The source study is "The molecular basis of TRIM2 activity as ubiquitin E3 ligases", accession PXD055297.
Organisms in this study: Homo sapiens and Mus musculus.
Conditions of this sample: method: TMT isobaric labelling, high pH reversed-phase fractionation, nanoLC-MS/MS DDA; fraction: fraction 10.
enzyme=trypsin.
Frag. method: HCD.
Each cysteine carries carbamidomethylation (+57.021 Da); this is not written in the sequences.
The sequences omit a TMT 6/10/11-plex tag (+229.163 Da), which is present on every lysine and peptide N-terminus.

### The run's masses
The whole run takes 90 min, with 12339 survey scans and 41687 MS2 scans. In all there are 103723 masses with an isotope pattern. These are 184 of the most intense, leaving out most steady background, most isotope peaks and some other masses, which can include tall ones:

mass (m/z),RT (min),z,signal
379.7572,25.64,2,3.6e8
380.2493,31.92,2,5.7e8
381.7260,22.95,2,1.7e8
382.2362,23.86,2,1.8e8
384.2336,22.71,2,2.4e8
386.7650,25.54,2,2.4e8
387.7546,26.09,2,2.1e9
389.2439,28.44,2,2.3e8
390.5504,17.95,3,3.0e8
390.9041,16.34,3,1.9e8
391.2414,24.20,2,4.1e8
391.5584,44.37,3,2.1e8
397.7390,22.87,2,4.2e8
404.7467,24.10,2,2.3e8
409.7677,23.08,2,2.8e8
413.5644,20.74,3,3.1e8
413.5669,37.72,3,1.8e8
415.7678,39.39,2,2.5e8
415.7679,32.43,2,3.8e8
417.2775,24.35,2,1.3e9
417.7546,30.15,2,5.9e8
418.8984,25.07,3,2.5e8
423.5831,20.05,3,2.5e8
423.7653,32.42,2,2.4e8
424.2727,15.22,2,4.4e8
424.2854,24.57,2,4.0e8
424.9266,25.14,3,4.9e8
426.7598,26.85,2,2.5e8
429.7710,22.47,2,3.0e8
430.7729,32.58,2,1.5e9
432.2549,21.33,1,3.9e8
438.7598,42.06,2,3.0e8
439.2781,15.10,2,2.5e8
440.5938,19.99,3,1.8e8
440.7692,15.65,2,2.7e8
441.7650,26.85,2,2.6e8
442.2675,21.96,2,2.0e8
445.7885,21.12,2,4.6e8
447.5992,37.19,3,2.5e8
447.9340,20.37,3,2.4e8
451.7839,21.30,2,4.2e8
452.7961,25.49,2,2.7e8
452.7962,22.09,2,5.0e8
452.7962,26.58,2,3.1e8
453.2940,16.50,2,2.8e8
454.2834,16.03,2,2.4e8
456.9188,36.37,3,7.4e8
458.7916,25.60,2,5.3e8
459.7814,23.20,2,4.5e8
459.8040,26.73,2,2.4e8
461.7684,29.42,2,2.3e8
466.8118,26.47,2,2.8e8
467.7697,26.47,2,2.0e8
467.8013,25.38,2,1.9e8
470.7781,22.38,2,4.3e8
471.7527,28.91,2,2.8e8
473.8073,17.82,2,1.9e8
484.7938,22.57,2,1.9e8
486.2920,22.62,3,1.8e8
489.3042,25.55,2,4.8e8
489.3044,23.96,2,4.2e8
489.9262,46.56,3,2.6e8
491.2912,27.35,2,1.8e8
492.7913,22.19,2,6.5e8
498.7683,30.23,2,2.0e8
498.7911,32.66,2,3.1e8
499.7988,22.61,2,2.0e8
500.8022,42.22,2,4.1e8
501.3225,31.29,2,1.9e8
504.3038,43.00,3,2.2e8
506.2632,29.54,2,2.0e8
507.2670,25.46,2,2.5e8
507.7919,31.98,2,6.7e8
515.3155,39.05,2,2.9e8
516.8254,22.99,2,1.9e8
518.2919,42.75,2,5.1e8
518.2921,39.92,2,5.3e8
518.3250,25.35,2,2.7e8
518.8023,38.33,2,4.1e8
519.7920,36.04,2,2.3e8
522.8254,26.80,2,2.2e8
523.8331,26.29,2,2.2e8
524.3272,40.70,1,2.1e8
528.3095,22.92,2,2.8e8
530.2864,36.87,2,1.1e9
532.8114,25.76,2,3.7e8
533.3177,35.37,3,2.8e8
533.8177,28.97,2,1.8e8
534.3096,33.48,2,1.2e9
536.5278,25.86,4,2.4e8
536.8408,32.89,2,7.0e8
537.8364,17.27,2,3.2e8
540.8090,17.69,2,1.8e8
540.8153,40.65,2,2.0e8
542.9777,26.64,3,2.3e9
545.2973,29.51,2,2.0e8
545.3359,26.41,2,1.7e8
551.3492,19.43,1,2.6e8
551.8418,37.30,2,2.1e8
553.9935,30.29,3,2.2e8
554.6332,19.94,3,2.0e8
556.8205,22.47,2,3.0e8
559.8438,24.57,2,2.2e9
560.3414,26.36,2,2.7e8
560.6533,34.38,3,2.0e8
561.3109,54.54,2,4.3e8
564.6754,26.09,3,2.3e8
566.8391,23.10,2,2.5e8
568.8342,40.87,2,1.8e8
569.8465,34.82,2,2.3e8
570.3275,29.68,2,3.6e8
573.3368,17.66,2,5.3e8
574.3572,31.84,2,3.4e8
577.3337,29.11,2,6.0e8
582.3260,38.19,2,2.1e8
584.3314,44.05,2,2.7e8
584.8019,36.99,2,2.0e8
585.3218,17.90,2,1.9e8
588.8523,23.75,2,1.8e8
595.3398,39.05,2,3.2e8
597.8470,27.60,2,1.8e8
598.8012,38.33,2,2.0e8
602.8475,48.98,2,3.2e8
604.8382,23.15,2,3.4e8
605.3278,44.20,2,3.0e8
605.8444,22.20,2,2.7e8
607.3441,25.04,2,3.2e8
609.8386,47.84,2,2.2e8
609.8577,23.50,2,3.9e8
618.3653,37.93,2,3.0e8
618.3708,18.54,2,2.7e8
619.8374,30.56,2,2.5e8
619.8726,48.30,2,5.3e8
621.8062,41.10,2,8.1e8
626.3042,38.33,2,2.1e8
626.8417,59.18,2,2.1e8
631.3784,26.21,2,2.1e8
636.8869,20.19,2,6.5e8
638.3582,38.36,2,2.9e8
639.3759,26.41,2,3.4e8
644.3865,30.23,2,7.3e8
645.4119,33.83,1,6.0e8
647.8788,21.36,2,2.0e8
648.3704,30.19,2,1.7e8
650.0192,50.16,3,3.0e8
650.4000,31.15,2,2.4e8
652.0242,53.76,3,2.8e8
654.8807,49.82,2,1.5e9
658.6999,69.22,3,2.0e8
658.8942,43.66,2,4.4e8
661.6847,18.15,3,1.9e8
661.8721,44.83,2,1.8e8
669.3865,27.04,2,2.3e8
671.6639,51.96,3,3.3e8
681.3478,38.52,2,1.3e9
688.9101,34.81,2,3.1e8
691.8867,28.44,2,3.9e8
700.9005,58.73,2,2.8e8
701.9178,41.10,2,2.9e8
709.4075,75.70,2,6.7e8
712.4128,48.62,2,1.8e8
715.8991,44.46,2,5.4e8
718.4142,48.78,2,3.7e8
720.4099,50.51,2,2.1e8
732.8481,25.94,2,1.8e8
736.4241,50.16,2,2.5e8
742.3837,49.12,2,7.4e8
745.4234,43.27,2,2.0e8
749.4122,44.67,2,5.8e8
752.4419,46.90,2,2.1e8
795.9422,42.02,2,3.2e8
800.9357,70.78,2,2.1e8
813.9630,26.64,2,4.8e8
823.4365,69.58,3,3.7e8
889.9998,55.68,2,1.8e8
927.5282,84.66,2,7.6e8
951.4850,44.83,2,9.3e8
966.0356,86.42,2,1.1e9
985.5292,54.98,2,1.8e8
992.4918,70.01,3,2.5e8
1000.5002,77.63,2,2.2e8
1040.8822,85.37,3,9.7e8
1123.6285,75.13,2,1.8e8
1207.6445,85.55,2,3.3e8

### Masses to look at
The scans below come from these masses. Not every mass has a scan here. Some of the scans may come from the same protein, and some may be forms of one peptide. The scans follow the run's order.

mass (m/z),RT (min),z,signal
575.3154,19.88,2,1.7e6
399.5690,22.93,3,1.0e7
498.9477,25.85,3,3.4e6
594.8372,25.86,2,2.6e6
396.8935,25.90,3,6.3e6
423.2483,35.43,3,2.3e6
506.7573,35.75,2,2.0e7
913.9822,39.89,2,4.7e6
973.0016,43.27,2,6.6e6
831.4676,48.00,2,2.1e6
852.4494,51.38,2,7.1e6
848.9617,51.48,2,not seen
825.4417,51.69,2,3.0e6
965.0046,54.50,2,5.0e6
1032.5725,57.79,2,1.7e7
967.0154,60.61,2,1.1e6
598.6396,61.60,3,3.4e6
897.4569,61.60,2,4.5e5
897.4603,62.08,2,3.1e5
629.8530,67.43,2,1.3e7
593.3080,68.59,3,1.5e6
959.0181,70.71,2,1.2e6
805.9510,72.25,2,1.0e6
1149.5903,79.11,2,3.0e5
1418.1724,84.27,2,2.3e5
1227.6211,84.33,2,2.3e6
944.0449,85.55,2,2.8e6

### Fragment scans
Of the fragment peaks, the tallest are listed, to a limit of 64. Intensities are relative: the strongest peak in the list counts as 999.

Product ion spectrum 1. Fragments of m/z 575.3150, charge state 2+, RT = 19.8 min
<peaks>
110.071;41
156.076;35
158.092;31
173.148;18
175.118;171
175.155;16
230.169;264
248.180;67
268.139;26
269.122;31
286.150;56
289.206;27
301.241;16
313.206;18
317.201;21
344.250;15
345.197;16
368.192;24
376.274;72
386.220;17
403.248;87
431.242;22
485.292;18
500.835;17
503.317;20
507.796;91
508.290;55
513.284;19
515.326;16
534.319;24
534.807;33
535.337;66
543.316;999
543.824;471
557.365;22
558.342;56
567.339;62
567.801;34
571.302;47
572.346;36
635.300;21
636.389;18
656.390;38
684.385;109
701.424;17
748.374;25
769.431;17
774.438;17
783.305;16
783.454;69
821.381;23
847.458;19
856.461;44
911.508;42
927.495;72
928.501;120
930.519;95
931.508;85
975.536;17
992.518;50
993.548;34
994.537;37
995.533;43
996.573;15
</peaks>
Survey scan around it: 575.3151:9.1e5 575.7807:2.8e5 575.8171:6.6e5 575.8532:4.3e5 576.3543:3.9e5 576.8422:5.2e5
Rank 1: SNM(+15.99)GLVQR [90%]
Ion assignments: 175.118 y1+; 515.326 y4+; 572.346 y5+; 317.201 b1+; 431.242 b2+; 635.300 b4+; 748.374 b5+; 847.458 b6+; 158.092 y1-NH3+; 286.150 y2-NH3+; 769.431 y7-CH4SO+; 571.302 b4-CH4SO+; 684.385 b5-CH4SO+; 783.454 b6-CH4SO+; 911.508 b7-CH4SO+; 289.206 a1+; 403.248 a2+; 543.316 p-CH4SO++; 230.169 intact tag

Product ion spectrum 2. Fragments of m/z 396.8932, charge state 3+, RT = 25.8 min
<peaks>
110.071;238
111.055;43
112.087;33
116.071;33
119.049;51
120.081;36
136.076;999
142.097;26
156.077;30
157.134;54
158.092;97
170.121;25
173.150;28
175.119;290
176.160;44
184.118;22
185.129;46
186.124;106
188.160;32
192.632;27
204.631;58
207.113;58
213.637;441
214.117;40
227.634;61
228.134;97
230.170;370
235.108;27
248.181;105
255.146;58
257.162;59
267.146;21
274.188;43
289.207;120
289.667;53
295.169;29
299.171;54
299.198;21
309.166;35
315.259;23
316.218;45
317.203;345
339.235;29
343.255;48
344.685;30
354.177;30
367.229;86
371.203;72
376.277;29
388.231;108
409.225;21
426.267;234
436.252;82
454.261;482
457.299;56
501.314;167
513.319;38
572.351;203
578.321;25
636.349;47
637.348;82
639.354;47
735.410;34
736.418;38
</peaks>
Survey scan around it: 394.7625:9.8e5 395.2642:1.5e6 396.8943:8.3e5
Rank 1: SHYALNVR [99%]
Ion assignments: 175.119 y1+; 274.188 y2+; 388.231 y3+; 501.314 y4+; 572.351 y5+; 735.410 y6+; 317.203 b1+; 454.261 b2+; 227.634 b2++; 309.166 b3++; 344.685 b4++; 158.092 y1-NH3+; 257.162 y2-NH3+; 371.203 y3-NH3+; 436.252 b2-H2O+; 289.207 a1+; 426.267 a2+; 157.134 internal-AL-CO; 185.129 internal-AL; 186.124 internal-NV-CO; 207.113 internal-YA-CO; 214.117 internal-NV; 228.134 internal-LN; 235.108 internal-YA; 299.171 internal-ALN; 110.071 immonium H; 112.087 immonium R-NH3; 136.076 immonium Y; 230.170 intact tag

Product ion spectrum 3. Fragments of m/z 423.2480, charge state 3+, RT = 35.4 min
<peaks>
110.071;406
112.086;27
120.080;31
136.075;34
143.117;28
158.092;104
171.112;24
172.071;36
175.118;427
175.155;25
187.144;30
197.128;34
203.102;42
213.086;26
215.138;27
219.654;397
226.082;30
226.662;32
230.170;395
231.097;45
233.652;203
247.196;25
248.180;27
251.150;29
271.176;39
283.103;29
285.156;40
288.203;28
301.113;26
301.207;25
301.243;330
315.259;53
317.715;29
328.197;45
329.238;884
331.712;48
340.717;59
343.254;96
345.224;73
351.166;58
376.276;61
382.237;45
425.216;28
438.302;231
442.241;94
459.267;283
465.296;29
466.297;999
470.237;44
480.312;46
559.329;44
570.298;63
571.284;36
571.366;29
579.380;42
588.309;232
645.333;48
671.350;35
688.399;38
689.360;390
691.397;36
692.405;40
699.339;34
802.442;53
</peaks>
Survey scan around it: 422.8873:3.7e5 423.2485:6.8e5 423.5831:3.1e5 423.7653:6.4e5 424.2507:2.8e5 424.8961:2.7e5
Rank 1: VHLTENGLR [99%]
Ion assignments: 175.118 y1+; 288.203 y2+; 345.224 y3+; 459.267 y4+; 588.309 y5+; 689.360 y6+; 802.442 y7+; 329.238 b1+; 466.297 b2+; 233.652 b2++; 579.380 b3+; 340.717 b4++; 158.092 y1-NH3+; 271.176 y2-NH3+; 328.197 y3-NH3+; 442.241 y4-NH3+; 570.298 y5-H2O+; 571.284 y5-NH3+; 671.350 y6-H2O+; 331.712 b4-H2O++; 301.243 a1+; 438.302 a2+; 143.117 internal-GL-CO; 171.112 internal-GL; 172.071 internal-NG; 187.144 internal-LT-CO; 197.128 internal-LT-H2O; 203.102 internal-TE-CO; 213.086 internal-TE-H2O; 215.138 internal-LT; 231.097 internal-TE; 251.150 internal-HL; 283.103 internal-ENG-H2O; 285.156 internal-NGL; 301.113 internal-ENG; 110.071 immonium H; 112.086 immonium R-NH3; 230.170 intact tag

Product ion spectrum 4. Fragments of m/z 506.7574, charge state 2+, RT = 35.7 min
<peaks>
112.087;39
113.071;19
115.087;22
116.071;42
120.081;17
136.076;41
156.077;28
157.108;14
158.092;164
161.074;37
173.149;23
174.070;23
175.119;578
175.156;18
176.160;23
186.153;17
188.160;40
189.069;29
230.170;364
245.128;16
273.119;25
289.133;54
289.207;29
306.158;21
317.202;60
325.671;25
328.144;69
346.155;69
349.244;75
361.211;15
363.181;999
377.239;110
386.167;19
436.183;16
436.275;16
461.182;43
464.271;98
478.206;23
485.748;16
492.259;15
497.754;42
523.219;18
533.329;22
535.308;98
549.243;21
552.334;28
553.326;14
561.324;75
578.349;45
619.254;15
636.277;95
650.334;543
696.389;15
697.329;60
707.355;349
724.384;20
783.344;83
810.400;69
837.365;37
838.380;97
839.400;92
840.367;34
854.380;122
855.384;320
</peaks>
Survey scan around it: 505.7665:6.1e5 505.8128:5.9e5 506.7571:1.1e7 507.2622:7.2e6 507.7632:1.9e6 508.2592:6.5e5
Rank 1: FSADGMR [99%]
Ion assignments: 175.119 y1+; 306.158 y2+; 363.181 y3+; 478.206 y4+; 549.243 y5+; 636.277 y6+; 377.239 b1+; 464.271 b2+; 535.308 b3+; 650.334 b4+; 707.355 b5+; 157.108 y1-H2O+; 158.092 y1-NH3+; 289.133 y2-NH3+; 346.155 y3-NH3+; 461.182 y4-NH3+; 619.254 y6-NH3+; 349.244 a1+; 436.275 a2+; 497.754 p-H2O++; 161.074 internal-GM-CO; 189.069 internal-GM; 112.087 immonium R-NH3; 120.081 immonium F; 230.170 intact tag

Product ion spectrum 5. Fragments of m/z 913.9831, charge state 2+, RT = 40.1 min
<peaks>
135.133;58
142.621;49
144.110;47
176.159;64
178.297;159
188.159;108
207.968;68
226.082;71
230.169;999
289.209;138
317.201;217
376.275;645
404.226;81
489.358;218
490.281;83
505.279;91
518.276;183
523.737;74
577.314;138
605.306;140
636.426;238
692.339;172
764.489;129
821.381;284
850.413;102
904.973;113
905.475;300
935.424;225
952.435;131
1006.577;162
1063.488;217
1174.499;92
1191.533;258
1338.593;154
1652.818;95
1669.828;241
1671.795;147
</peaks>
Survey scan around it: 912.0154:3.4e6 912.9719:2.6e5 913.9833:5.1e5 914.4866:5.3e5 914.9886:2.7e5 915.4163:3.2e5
Rank 1: SSNSSENQQFLK [99%]
Ion assignments: 376.275 y1+; 489.358 y2+; 636.426 y3+; 764.489 y4+; 1006.577 y6+; 317.201 b1+; 518.276 b3+; 605.306 b4+; 692.339 b5+; 821.381 b6+; 935.424 b7+; 1063.488 b8+; 1191.533 b9+; 289.209 a1+; 490.281 a3+; 577.314 a4+; 904.973 p-H2O++; 905.475 p-NH3++; 230.169 intact tag

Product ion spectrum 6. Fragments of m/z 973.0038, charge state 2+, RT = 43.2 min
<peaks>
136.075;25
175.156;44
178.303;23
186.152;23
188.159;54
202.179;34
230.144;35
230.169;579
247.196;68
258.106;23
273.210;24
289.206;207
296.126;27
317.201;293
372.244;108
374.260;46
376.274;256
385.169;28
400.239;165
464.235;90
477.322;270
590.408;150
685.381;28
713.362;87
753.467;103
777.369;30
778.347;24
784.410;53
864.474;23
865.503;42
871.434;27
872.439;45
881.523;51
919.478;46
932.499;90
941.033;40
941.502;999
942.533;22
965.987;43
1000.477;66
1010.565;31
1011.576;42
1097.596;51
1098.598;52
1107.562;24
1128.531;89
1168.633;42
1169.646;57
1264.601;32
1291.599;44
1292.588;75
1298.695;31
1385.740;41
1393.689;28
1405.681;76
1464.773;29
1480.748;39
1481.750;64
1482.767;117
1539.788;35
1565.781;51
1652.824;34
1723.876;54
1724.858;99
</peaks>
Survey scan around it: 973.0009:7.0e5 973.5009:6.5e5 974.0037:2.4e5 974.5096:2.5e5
Rank 1: SM(+15.99)PSEASEQYLTK [99%]
Ion assignments: 376.274 y1+; 477.322 y2+; 590.408 y3+; 753.467 y4+; 881.523 y5+; 1010.565 y6+; 1097.596 y7+; 1168.633 y8+; 1481.750 y11+; 317.201 b1+; 464.235 b2+; 777.369 b5+; 400.239 b2-CH4SO+; 713.362 b5-CH4SO+; 871.434 b7-CH4SO+; 1000.477 b8-CH4SO+; 1128.531 b9-CH4SO+; 1291.599 b10-CH4SO+; 289.206 a1+; 385.169 internal-PSEA; 136.075 immonium Y; 230.169 intact tag; 1098.598 y7+ isotope; 1169.646 y8+ isotope

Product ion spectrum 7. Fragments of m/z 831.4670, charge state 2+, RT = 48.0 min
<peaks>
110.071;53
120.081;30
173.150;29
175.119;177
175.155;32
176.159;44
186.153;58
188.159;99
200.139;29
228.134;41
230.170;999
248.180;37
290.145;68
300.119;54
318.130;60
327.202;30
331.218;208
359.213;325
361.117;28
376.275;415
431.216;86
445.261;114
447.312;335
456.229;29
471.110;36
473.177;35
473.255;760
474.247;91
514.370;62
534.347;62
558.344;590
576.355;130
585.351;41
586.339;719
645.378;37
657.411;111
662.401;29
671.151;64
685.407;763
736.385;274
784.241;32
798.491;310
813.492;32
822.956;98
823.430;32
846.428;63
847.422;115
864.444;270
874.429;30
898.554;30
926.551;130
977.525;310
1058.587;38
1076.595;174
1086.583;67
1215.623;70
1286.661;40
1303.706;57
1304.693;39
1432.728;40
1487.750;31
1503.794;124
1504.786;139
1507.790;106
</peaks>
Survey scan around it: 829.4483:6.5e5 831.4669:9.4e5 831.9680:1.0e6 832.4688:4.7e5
Rank 1: ENIVIQCEAK [99%]
Ion assignments: 376.275 y1+; 447.312 y2+; 576.355 y3+; 736.385 y4+; 864.444 y5+; 977.525 y6+; 1076.595 y7+; 359.213 b1+; 473.255 b2+; 586.339 b3+; 685.407 b4+; 798.491 b5+; 926.551 b6+; 1086.583 b7+; 1215.623 b8+; 1286.661 b9+; 846.428 y5-H2O+; 847.422 y5-NH3+; 1058.587 y7-H2O+; 456.229 b2-NH3+; 331.218 a1+; 445.261 a2+; 558.344 a3+; 657.411 a4+; 898.554 a6+; 822.956 p-NH3++; 200.139 internal-NI-CO; 228.134 internal-NI; 327.202 internal-NIV; 361.117 internal-CEA; 230.170 intact tag

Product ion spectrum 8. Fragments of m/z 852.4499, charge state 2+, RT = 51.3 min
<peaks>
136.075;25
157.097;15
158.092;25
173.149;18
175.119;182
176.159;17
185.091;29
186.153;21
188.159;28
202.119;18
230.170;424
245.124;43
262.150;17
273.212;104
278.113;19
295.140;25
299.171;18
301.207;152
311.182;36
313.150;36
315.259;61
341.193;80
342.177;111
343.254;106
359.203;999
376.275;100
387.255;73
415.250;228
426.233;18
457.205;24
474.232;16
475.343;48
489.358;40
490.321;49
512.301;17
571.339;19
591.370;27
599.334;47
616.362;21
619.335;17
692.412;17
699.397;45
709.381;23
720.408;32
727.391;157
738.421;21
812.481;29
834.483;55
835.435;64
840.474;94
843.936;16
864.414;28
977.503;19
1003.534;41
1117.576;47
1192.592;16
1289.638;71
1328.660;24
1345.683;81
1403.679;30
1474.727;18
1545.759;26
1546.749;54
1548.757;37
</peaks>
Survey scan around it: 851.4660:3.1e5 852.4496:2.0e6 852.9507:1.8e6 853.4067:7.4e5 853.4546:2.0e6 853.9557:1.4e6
Rank 1: ANPSQIYNIDPSR [99%]
Ion assignments: 175.119 y1+; 262.150 y2+; 359.203 y3+; 474.232 y4+; 864.414 y7+; 977.503 y8+; 1192.592 y10+; 1289.638 y11+; 1403.679 y12+; 301.207 b1+; 415.250 b2+; 512.301 b3+; 599.334 b4+; 727.391 b5+; 840.474 b6+; 1003.534 b7+; 1117.576 b8+; 1345.683 b10+; 158.092 y1-NH3+; 245.124 y2-NH3+; 341.193 y3-H2O+; 342.177 y3-NH3+; 457.205 y4-NH3+; 709.381 b5-H2O+; 1328.660 b10-NH3+; 273.212 a1+; 387.255 a2+; 571.339 a4+; 699.397 a5+; 812.481 a6+; 843.936 p-NH3++; 157.097 internal-PS-CO; 185.091 internal-PS; 278.113 internal-YN; 295.140 internal-PSQ-H2O; 313.150 internal-PSQ; 426.233 internal-PSQI; 136.075 immonium Y; 230.170 intact tag

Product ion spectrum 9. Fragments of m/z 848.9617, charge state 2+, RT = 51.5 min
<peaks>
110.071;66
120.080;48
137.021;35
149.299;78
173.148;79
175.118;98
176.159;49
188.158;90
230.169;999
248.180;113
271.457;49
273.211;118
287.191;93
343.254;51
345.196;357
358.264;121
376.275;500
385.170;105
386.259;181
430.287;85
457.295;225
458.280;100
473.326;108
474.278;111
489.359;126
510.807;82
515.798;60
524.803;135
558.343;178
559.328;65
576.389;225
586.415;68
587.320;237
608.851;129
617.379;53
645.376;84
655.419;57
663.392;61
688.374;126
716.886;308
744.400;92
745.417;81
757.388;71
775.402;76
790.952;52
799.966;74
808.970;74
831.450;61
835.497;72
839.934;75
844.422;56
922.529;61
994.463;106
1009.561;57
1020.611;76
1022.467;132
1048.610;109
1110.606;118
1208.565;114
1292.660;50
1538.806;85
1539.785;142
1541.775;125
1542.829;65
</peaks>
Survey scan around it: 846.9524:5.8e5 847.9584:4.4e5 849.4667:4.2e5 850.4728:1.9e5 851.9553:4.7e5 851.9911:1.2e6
Rank 1: DLETSSCVSIK [99%]
Ion assignments: 376.275 y1+; 489.359 y2+; 576.389 y3+; 835.497 y5+; 922.529 y6+; 1009.561 y7+; 1110.606 y8+; 345.196 b1+; 458.280 b2+; 587.320 b3+; 688.374 b4+; 775.402 b5+; 1022.467 b7+; 1208.565 b9+; 358.264 y1-H2O+; 757.388 b5-H2O+; 844.422 b6-H2O+; 430.287 a2+; 559.328 a3+; 230.169 intact tag

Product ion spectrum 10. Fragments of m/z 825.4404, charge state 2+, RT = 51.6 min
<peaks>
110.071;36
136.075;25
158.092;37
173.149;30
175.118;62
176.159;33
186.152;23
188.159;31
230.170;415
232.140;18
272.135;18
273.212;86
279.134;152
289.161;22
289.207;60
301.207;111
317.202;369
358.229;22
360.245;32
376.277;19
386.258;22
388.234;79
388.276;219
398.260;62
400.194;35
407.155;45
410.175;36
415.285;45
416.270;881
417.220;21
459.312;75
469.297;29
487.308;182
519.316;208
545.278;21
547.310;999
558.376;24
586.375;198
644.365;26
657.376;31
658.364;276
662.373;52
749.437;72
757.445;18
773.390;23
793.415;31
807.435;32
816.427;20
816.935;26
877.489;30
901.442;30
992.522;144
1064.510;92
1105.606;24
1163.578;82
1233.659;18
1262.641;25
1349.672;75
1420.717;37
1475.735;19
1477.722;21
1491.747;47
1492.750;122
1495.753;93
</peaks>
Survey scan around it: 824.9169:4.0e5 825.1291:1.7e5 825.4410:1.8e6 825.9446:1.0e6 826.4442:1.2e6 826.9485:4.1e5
Rank 1: ASVVYQDLQQGGR [99%]
Ion assignments: 175.118 y1+; 232.140 y2+; 289.161 y3+; 417.220 y4+; 545.278 y5+; 658.364 y6+; 773.390 y7+; 901.442 y8+; 1064.510 y9+; 1163.578 y10+; 1262.641 y11+; 1349.672 y12+; 301.207 b1+; 388.234 b2+; 487.308 b3+; 586.375 b4+; 749.437 b5+; 877.489 b6+; 992.522 b7+; 1105.606 b8+; 1233.659 b9+; 158.092 y1-NH3+; 272.135 y3-NH3+; 400.194 y4-NH3+; 469.297 b3-H2O+; 273.212 a1+; 360.245 a2+; 459.312 a3+; 558.376 a4+; 816.935 p-NH3++; 407.155 internal-YQD; 136.075 immonium Y; 230.170 intact tag

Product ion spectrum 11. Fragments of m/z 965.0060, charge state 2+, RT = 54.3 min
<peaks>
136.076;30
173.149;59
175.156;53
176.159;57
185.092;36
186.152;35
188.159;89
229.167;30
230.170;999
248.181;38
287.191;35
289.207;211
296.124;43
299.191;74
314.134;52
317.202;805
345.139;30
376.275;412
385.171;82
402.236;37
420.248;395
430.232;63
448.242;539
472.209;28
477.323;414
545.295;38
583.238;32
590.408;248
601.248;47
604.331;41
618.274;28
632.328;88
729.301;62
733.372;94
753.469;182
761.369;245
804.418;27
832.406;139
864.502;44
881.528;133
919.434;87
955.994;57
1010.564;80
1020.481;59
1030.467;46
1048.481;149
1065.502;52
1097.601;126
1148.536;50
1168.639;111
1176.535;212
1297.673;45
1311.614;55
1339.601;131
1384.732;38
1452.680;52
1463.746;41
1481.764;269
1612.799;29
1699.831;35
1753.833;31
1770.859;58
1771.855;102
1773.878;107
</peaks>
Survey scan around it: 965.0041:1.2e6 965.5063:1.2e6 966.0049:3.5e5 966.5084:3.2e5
Compared with scan 6, this peptide measures about 16.00 Da lighter. Recurring here: scan 6's y2+, y3+, y4+, y5+, y6+, y7+, y8+ and y11+. Moved by the same mass: that scan's b2+ to 448.242, b5+ to 761.369.
Rank 1: SMPSEASEQYLTK [99%]
Ion assignments: 376.275 y1+; 477.323 y2+; 590.408 y3+; 753.469 y4+; 881.528 y5+; 1010.564 y6+; 1097.601 y7+; 1168.639 y8+; 1297.673 y9+; 1481.764 y11+; 1612.799 y12+; 317.202 b1+; 448.242 b2+; 545.295 b3+; 632.328 b4+; 761.369 b5+; 832.406 b6+; 919.434 b7+; 1048.481 b8+; 1176.535 b9+; 1339.601 b10+; 1452.680 b11+; 864.502 y5-NH3+; 1463.746 y11-H2O+; 430.232 b2-H2O+; 1030.467 b8-H2O+; 289.207 a1+; 420.248 a2+; 604.331 a4+; 733.372 a5+; 1020.481 a8+; 1311.614 a10+; 955.994 p-H2O++; 185.092 internal-PS; 296.124 internal-PSE-H2O; 314.134 internal-PSE; 345.139 internal-SEQ; 385.171 internal-PSEA; 601.248 internal-PSEASE; 136.076 immonium Y; 230.170 intact tag

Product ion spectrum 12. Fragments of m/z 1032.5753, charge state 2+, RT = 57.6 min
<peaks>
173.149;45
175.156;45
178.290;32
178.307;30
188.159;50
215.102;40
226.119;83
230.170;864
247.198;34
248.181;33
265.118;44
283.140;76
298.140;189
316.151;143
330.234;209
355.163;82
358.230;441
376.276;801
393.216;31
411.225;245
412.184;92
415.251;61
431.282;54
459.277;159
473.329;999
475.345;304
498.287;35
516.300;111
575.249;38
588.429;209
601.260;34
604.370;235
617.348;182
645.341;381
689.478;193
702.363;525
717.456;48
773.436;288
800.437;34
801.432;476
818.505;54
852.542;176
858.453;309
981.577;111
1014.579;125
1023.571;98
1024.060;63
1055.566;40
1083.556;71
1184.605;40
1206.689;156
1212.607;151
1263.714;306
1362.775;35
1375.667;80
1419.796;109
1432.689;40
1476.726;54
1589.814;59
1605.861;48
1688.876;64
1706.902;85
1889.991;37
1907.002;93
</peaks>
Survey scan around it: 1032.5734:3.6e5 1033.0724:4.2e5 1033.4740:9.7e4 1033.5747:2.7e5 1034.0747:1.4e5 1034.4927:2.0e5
Rank 1: QTGEGVGPQEYTLVK [99%]
Ion assignments: 376.276 y1+; 475.345 y2+; 588.429 y3+; 689.478 y4+; 852.542 y5+; 981.577 y6+; 1206.689 y8+; 1263.714 y9+; 1362.775 y10+; 1419.796 y11+; 1605.861 y13+; 1706.902 y14+; 358.230 b1+; 459.277 b2+; 516.300 b3+; 645.341 b4+; 702.363 b5+; 801.432 b6+; 858.453 b7+; 1083.556 b9+; 1212.607 b10+; 1375.667 b11+; 1476.726 b12+; 1589.814 b13+; 1688.876 b14+; 498.287 b3-H2O+; 330.234 a1+; 431.282 a2+; 617.348 a4+; 773.436 a6+; 1055.566 a9+; 1184.605 a10+; 1023.571 p-H2O++; 1024.060 p-NH3++; 226.119 internal-PQ; 265.118 internal-YT; 283.140 internal-GPQ; 355.163 internal-PQE; 412.184 internal-GPQE; 230.170 intact tag

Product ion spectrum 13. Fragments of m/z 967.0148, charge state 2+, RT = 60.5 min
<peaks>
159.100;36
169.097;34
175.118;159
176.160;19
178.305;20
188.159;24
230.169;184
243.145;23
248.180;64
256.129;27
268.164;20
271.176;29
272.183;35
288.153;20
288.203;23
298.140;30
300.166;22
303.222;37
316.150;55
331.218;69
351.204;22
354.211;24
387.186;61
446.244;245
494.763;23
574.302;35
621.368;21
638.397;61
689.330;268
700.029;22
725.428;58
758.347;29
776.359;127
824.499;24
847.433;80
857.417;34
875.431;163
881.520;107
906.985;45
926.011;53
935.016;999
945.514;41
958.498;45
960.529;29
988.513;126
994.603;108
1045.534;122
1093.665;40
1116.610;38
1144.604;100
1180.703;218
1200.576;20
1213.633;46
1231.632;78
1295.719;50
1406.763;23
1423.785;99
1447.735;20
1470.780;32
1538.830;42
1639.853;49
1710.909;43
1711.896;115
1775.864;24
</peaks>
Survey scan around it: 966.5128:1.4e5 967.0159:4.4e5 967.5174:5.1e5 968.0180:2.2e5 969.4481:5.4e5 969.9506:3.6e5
Rank 1: TDQDSVIGVSPAVM(+15.99)IR [99%]
Ion assignments: 175.118 y1+; 288.203 y2+; 945.514 y9+; 331.218 b1+; 446.244 b2+; 574.302 b3+; 689.330 b4+; 776.359 b5+; 875.431 b6+; 988.513 b7+; 1045.534 b8+; 1144.604 b9+; 1231.632 b10+; 271.176 y2-NH3+; 638.397 y6-CH4SO+; 725.428 y7-CH4SO+; 824.499 y8-CH4SO+; 881.520 y9-CH4SO+; 994.603 y10-CH4SO+; 1093.665 y11-CH4SO+; 1180.703 y12-CH4SO+; 1423.785 y14-CH4SO+; 758.347 b5-H2O+; 857.417 b6-H2O+; 1213.633 b10-H2O+; 303.222 a1+; 847.433 a6+; 1116.610 a9+; 935.016 p-CH4SO++; 958.498 p-NH3++; 256.129 internal-SPA; 268.164 internal-PAV; 230.169 intact tag

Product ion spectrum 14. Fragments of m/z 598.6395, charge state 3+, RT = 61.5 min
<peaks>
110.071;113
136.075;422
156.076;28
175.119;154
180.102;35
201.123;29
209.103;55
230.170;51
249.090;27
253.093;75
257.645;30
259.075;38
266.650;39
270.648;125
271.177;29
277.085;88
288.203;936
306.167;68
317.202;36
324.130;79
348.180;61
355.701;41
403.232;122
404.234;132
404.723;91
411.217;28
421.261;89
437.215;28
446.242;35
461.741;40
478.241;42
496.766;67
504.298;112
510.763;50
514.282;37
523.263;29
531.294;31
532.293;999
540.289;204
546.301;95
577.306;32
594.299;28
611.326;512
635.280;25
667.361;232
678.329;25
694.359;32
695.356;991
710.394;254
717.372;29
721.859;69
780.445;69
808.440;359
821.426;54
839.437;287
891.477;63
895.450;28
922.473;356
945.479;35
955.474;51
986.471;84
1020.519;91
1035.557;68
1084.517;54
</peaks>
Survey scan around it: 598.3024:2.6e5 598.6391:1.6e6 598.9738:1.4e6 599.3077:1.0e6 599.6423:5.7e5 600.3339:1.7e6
Rank 1: SSQYLM(+15.99)EVAHDLR [99%]
Ion assignments: 175.119 y1+; 288.203 y2+; 403.232 y3+; 540.289 y4+; 270.648 y4++; 611.326 y5+; 306.167 y5++; 710.394 y6+; 355.701 y6++; 839.437 y7+; 986.471 y8+; 317.202 b1+; 404.234 b2+; 532.293 b3+; 695.356 b4+; 808.440 b5+; 955.474 b6+; 1084.517 b7+; 271.177 y2-NH3+; 523.263 y4-NH3+; 594.299 y5-NH3+; 821.426 y7-H2O+; 411.217 y7-H2O++; 922.473 y8-CH4SO+; 1035.557 y9-CH4SO+; 514.282 b3-H2O+; 678.329 b4-NH3+; 891.477 b6-CH4SO+; 1020.519 b7-CH4SO+; 504.298 a3+; 667.361 a4+; 780.445 a5+; 577.306 p-CH4SO+++; 209.103 internal-AH; 249.090 internal-M(+15.99)E-CO; 253.093 internal-HD; 259.075 internal-M(+15.99)E-H2O; 277.085 internal-M(+15.99)E; 324.130 internal-AHD; 437.215 internal-EVAH; 110.071 immonium H; 136.075 immonium Y; 230.170 intact tag

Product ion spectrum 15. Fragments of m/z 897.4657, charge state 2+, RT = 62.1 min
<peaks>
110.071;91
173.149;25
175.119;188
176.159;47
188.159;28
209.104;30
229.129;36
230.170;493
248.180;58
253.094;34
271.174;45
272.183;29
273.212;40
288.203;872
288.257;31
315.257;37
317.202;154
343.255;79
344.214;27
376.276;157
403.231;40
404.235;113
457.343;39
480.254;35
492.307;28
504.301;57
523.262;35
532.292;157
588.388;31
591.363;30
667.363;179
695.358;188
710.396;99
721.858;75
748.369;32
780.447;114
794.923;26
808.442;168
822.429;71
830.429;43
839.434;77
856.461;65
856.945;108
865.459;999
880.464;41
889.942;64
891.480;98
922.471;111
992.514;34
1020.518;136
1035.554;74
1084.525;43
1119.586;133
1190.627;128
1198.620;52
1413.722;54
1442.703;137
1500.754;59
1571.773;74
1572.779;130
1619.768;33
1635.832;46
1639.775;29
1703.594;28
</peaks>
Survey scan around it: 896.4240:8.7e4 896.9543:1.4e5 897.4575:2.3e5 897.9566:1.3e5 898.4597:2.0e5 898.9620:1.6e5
The same neutral mass as scan 14, at another charge. Shared peaks include that scan's b4+, b5+, b7+, y1+, y2+, y3+, y6+ and y7+.
Rank 1: SSQYLM(+15.99)EVAHDLR [90%]
Ion assignments: 175.119 y1+; 288.203 y2+; 403.231 y3+; 710.396 y6+; 839.434 y7+; 317.202 b1+; 404.235 b2+; 532.292 b3+; 695.358 b4+; 808.442 b5+; 1084.525 b7+; 271.174 y2-NH3+; 523.262 y4-NH3+; 922.471 y8-CH4SO+; 1035.554 y9-CH4SO+; 1198.620 y10-CH4SO+; 1413.722 y12-CH4SO+; 891.480 b6-CH4SO+; 1020.518 b7-CH4SO+; 1119.586 b8-CH4SO+; 1190.627 b9-CH4SO+; 1442.703 b11-CH4SO+; 504.301 a3+; 667.363 a4+; 780.447 a5+; 865.459 p-CH4SO++; 110.071 immonium H; 230.170 intact tag

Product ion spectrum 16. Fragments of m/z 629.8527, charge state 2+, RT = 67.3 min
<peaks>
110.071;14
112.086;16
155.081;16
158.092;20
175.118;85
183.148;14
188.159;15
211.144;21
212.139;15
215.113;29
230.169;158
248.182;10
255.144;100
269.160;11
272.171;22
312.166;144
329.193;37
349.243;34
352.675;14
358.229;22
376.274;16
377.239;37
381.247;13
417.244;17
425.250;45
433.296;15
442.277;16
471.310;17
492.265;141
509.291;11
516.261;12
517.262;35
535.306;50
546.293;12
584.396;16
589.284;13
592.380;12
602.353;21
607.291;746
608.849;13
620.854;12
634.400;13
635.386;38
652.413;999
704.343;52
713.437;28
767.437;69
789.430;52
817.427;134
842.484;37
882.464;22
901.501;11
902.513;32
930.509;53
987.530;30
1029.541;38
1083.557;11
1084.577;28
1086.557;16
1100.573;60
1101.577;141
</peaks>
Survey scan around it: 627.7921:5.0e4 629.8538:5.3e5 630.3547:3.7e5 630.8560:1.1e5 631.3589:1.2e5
Rank 1: FDDPLLGPR [99%]
Ion assignments: 175.118 y1+; 272.171 y2+; 329.193 y3+; 442.277 y4+; 652.413 y6+; 767.437 y7+; 882.464 y8+; 377.239 b1+; 492.265 b2+; 607.291 b3+; 704.343 b4+; 817.427 b5+; 930.509 b6+; 987.530 b7+; 1084.577 b8+; 158.092 y1-NH3+; 255.144 y2-NH3+; 312.166 y3-NH3+; 425.250 y4-NH3+; 635.386 y6-NH3+; 589.284 b3-H2O+; 349.243 a1+; 789.430 a5+; 902.513 a6+; 155.081 internal-GP; 183.148 internal-PL-CO; 211.144 internal-PL; 381.247 internal-PLLG; 112.086 immonium R-NH3; 230.169 intact tag

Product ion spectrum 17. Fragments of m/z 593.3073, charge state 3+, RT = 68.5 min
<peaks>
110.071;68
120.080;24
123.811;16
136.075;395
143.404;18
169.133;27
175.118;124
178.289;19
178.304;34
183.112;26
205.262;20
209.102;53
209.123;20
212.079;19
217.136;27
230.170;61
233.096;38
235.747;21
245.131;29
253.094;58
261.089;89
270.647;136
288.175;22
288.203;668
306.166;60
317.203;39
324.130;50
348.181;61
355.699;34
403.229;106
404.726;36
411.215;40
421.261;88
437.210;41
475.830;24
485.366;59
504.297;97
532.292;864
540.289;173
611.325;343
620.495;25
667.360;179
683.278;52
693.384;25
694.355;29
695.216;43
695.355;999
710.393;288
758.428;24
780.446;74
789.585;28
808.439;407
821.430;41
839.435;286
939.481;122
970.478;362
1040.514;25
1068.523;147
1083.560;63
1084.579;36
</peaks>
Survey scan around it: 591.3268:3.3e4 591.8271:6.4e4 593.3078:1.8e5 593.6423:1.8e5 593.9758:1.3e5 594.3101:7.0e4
Compared with scan 14, this peptide measures about 16.00 Da lighter. Recurring here: that scan's y3+, y4+, y4++, y5+, y5++, y6+, y6++ and y7+. Shifted by that mass: scan 14's b6+ to 939.481, b7+ to 1068.523, y8+ to 970.478.
Rank 1: SSQYLMEVAHDLR [99%]
Ion assignments: 175.118 y1+; 288.203 y2+; 403.229 y3+; 540.289 y4+; 270.647 y4++; 611.325 y5+; 306.166 y5++; 710.393 y6+; 355.699 y6++; 839.435 y7+; 970.478 y8+; 1083.560 y9+; 317.203 b1+; 532.292 b3+; 695.355 b4+; 808.439 b5+; 939.481 b6+; 1068.523 b7+; 821.430 y7-H2O+; 411.215 y7-H2O++; 504.297 a3+; 667.360 a4+; 780.446 a5+; 209.102 internal-AH; 217.136 internal-LM-CO; 233.096 internal-ME-CO; 245.131 internal-LM; 253.094 internal-HD; 261.089 internal-ME; 324.130 internal-AHD; 110.071 immonium H; 136.075 immonium Y; 230.170 intact tag

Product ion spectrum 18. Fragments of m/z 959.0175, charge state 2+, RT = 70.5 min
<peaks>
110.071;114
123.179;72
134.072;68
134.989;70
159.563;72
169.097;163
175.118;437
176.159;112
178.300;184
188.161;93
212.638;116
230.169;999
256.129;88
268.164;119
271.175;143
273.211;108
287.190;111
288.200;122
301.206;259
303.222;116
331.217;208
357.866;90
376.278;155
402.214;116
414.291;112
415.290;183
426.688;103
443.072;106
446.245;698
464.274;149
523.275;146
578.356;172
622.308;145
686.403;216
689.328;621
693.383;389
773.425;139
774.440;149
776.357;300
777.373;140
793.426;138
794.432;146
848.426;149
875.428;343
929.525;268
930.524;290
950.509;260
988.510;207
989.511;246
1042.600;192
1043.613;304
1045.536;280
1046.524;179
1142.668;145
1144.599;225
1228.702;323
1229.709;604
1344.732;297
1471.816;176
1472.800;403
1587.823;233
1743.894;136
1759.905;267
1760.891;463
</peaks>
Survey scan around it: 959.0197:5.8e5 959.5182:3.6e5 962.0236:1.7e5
Against scan 13, the neutral mass is about 15.99 Da lighter. Shared peaks include that scan's b4+, b5+, b6+, b7+, b8+, b9+, y1+ and y2+. Moved by the same mass: scan 13's y9+ to 929.525.
Rank 1: TDQDSVIGVSPAVMIR [99%]
Ion assignments: 175.118 y1+; 288.200 y2+; 686.403 y6+; 773.425 y7+; 929.525 y9+; 1042.600 y10+; 1228.702 y12+; 331.217 b1+; 446.245 b2+; 689.328 b4+; 776.357 b5+; 875.428 b6+; 988.510 b7+; 1045.536 b8+; 1144.599 b9+; 271.175 y2-NH3+; 402.214 y3-NH3+; 303.222 a1+; 950.509 p-NH3++; 256.129 internal-SPA; 268.164 internal-PAV; 230.169 intact tag; 930.524 y9+ isotope; 989.511 b7+ isotope

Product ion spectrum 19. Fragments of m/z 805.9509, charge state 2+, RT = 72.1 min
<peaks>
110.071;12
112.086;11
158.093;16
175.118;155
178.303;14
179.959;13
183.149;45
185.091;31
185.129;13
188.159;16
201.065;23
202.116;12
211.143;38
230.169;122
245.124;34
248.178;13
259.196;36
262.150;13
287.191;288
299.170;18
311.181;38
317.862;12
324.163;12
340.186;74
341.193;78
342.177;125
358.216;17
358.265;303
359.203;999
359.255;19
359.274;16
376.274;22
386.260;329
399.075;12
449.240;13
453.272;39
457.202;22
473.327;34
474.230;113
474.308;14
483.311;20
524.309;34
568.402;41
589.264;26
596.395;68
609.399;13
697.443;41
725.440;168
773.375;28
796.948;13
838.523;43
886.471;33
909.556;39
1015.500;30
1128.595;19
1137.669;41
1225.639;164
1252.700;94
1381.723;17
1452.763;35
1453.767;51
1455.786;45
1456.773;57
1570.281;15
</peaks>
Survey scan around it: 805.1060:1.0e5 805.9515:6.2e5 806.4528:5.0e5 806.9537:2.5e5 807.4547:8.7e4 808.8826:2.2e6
Rank 1: GVPIEIALDDPSR [99%]
Ion assignments: 175.118 y1+; 262.150 y2+; 359.203 y3+; 474.230 y4+; 589.264 y5+; 773.375 y7+; 886.471 y8+; 1015.500 y9+; 1128.595 y10+; 1225.639 y11+; 287.191 b1+; 386.260 b2+; 483.311 b3+; 596.395 b4+; 725.440 b5+; 838.523 b6+; 909.556 b7+; 1137.669 b9+; 1252.700 b10+; 158.093 y1-NH3+; 245.124 y2-NH3+; 341.193 y3-H2O+; 342.177 y3-NH3+; 457.202 y4-NH3+; 259.196 a1+; 358.265 a2+; 568.402 a4+; 697.443 a5+; 796.948 p-H2O++; 183.149 internal-PI-CO; 185.091 internal-PS; 185.129 internal-IA; 211.143 internal-PI; 340.186 internal-PIE; 453.272 internal-PIEI; 524.309 internal-PIEIA; 112.086 immonium R-NH3; 230.169 intact tag

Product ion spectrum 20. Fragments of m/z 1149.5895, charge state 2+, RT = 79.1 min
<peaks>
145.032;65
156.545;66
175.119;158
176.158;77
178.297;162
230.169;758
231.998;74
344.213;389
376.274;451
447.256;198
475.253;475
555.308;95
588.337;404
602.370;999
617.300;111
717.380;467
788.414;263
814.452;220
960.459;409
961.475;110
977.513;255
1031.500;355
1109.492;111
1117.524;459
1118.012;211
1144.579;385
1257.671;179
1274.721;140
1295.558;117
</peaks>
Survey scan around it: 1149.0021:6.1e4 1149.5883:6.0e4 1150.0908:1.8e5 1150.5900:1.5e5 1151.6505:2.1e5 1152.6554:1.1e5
Rank 1: NMIEAGDALIYM(+15.99)EPEK [99%]
Ion assignments: 376.274 y1+; 602.370 y3+; 344.213 b1+; 475.253 b2+; 588.337 b3+; 717.380 b4+; 788.414 b5+; 960.459 b7+; 1031.500 b8+; 1144.579 b9+; 1257.671 b10+; 814.452 y5-CH4SO+; 977.513 y6-CH4SO+; 1274.721 y9-CH4SO+; 447.256 a2+; 230.169 intact tag

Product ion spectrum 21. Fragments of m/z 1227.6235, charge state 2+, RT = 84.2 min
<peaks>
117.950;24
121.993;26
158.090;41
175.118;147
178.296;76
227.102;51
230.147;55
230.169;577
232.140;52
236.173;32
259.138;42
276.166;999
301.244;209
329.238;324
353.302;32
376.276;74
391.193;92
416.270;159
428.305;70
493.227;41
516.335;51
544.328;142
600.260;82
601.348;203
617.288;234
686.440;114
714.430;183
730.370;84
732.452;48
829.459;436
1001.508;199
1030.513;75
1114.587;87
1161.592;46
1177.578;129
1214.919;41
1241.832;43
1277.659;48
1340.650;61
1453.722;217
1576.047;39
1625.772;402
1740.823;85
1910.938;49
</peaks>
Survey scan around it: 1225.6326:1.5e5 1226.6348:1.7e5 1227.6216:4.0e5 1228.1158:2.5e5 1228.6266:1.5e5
Rank 1: VSQGLN(+0.98)GDLYFSNVLPEDTR [99%]
Ion assignments: 175.118 y1+; 276.166 y2+; 391.193 y3+; 617.288 y5+; 730.370 y6+; 1030.513 y9+; 1177.578 y10+; 1340.650 y11+; 1453.722 y12+; 329.238 b1+; 416.270 b2+; 544.328 b3+; 601.348 b4+; 714.430 b5+; 829.459 b6+; 1001.508 b8+; 1114.587 b9+; 1277.659 b10+; 158.090 y1-NH3+; 259.138 y2-NH3+; 600.260 y5-NH3+; 301.244 a1+; 516.335 a3+; 686.440 a5+; 227.102 internal-PE; 230.169 intact tag

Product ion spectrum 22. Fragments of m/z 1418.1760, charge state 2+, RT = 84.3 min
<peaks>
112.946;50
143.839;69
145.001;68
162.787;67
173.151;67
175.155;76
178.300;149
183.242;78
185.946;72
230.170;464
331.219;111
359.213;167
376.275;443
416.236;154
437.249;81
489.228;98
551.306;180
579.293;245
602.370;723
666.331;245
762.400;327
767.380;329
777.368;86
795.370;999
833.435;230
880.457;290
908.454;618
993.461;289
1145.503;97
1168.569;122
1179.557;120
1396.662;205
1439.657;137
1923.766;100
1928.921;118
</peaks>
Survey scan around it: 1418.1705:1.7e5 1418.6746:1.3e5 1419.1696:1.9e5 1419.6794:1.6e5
Rank 1: EGYSELPYLDMESVCACPEK [90%]
Ion assignments: 376.275 y1+; 602.370 y3+; 762.400 y4+; 833.435 y5+; 993.461 y6+; 1179.557 y8+; 1439.657 y10+; 359.213 b1+; 416.236 b2+; 579.293 b3+; 666.331 b4+; 795.370 b5+; 908.454 b6+; 1168.569 b8+; 1396.662 b10+; 777.368 b5-H2O+; 331.219 a1+; 551.306 a3+; 767.380 a5+; 880.457 a6+; 230.170 intact tag

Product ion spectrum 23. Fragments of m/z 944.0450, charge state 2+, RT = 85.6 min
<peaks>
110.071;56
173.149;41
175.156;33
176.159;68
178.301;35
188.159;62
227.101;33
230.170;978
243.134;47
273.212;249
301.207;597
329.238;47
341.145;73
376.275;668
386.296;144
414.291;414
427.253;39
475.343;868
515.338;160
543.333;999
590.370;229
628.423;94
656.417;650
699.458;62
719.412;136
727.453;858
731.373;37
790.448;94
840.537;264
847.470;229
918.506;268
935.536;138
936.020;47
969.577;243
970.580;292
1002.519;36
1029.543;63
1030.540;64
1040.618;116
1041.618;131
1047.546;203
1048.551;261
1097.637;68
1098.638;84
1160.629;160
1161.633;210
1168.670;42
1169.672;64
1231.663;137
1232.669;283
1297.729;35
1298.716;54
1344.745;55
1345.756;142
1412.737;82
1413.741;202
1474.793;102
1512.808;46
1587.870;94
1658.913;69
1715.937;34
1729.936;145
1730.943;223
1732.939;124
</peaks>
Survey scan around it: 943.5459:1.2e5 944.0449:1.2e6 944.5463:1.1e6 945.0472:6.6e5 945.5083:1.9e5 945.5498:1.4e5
Rank 1: ALELAIEAGAEDVK [99%]
Ion assignments: 376.275 y1+; 475.343 y2+; 590.370 y3+; 719.412 y4+; 790.448 y5+; 847.470 y6+; 918.506 y7+; 1047.546 y8+; 1160.629 y9+; 1231.663 y10+; 1344.745 y11+; 301.207 b1+; 414.291 b2+; 543.333 b3+; 656.417 b4+; 727.453 b5+; 840.537 b6+; 969.577 b7+; 1040.618 b8+; 1097.637 b9+; 1168.670 b10+; 1412.737 b12+; 1029.543 y8-H2O+; 273.212 a1+; 386.296 a2+; 515.338 a3+; 628.423 a4+; 699.458 a5+; 935.536 p-NH3++; 243.134 internal-LE; 427.253 internal-LELA; 230.170 intact tag; 970.580 b7+ isotope; 1030.540 y8-H2O+ isotope; 1041.618 b8+ isotope; 1048.551 y8+ isotope; 1098.638 b9+ isotope; 1161.633 y9+ isotope

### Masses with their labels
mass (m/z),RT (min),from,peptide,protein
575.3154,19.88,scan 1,SNM(+15.99)GLVQR,Clcn7
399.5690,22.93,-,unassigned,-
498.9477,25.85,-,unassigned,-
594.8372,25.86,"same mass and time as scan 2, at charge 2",SHYALNVR,Nrcam
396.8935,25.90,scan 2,SHYALNVR,Nrcam
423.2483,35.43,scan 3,VHLTENGLR,Lars1
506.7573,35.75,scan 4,FSADGMR,Lars1
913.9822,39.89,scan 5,SSNSSENQQFLK,Madd
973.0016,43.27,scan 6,SM(+15.99)PSEASEQYLTK,Nrcam
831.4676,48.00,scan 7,ENIVIQCEAK,Nrcam
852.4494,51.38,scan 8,ANPSQIYNIDPSR,Sars2
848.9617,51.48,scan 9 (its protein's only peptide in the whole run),DLETSSCVSIK,Uimc1 (rests on one peptide)
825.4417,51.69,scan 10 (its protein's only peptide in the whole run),ASVVYQDLQQGGR,Lyplal1 (rests on one peptide)
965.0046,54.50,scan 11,SMPSEASEQYLTK,Nrcam
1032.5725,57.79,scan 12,QTGEGVGPQEYTLVK,Lars1
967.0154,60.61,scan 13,TDQDSVIGVSPAVM(+15.99)IR,Madd
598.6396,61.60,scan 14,SSQYLM(+15.99)EVAHDLR,Lars1
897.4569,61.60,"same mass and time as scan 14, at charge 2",SSQYLM(+15.99)EVAHDLR,Lars1
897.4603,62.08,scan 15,SSQYLM(+15.99)EVAHDLR,Lars1
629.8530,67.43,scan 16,FDDPLLGPR,Lars1
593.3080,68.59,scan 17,SSQYLMEVAHDLR,Lars1
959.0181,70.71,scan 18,TDQDSVIGVSPAVMIR,Madd
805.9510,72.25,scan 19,GVPIEIALDDPSR,Nrcam
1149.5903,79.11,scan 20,NMIEAGDALIYM(+15.99)EPEK,a variant or close relative of Lars1
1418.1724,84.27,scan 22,EGYSELPYLDMESVCACPEK,Sars2
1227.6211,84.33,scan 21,VSQGLN(+0.98)GDLYFSNVLPEDTR,Nrcam
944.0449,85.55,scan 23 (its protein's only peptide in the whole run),ALELAIEAGAEDVK,Taco1 (rests on one peptide)

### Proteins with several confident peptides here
- Scans 2, 6, 7, 11, 19 and 21: 5 peptides of Neuronal cell adhesion molecule (Nrcam, Q810U4). These scans cover residues 56-65, 188-207, 392-404, 724-736 and 916-923 of its 1256 residues.
- Scans 3, 4, 12, 14, 15, 16, 17 and 20: 6 peptides of Leucine--tRNA ligase, cytoplasmic (Lars1, Q8BMJ2) or of its close relatives.
- Scans 5, 13 and 18: 2 peptides of MAP kinase-activating death domain protein (Madd, Q80U28). These scans cover residues 934-945 and 1173-1188 of its 1577 residues.
- Scans 8 and 22: 2 peptides of Serine--tRNA ligase, mitochondrial (Sars2, Q9JJL8). These scans cover residues 50-69 and 278-290 of its 518 residues.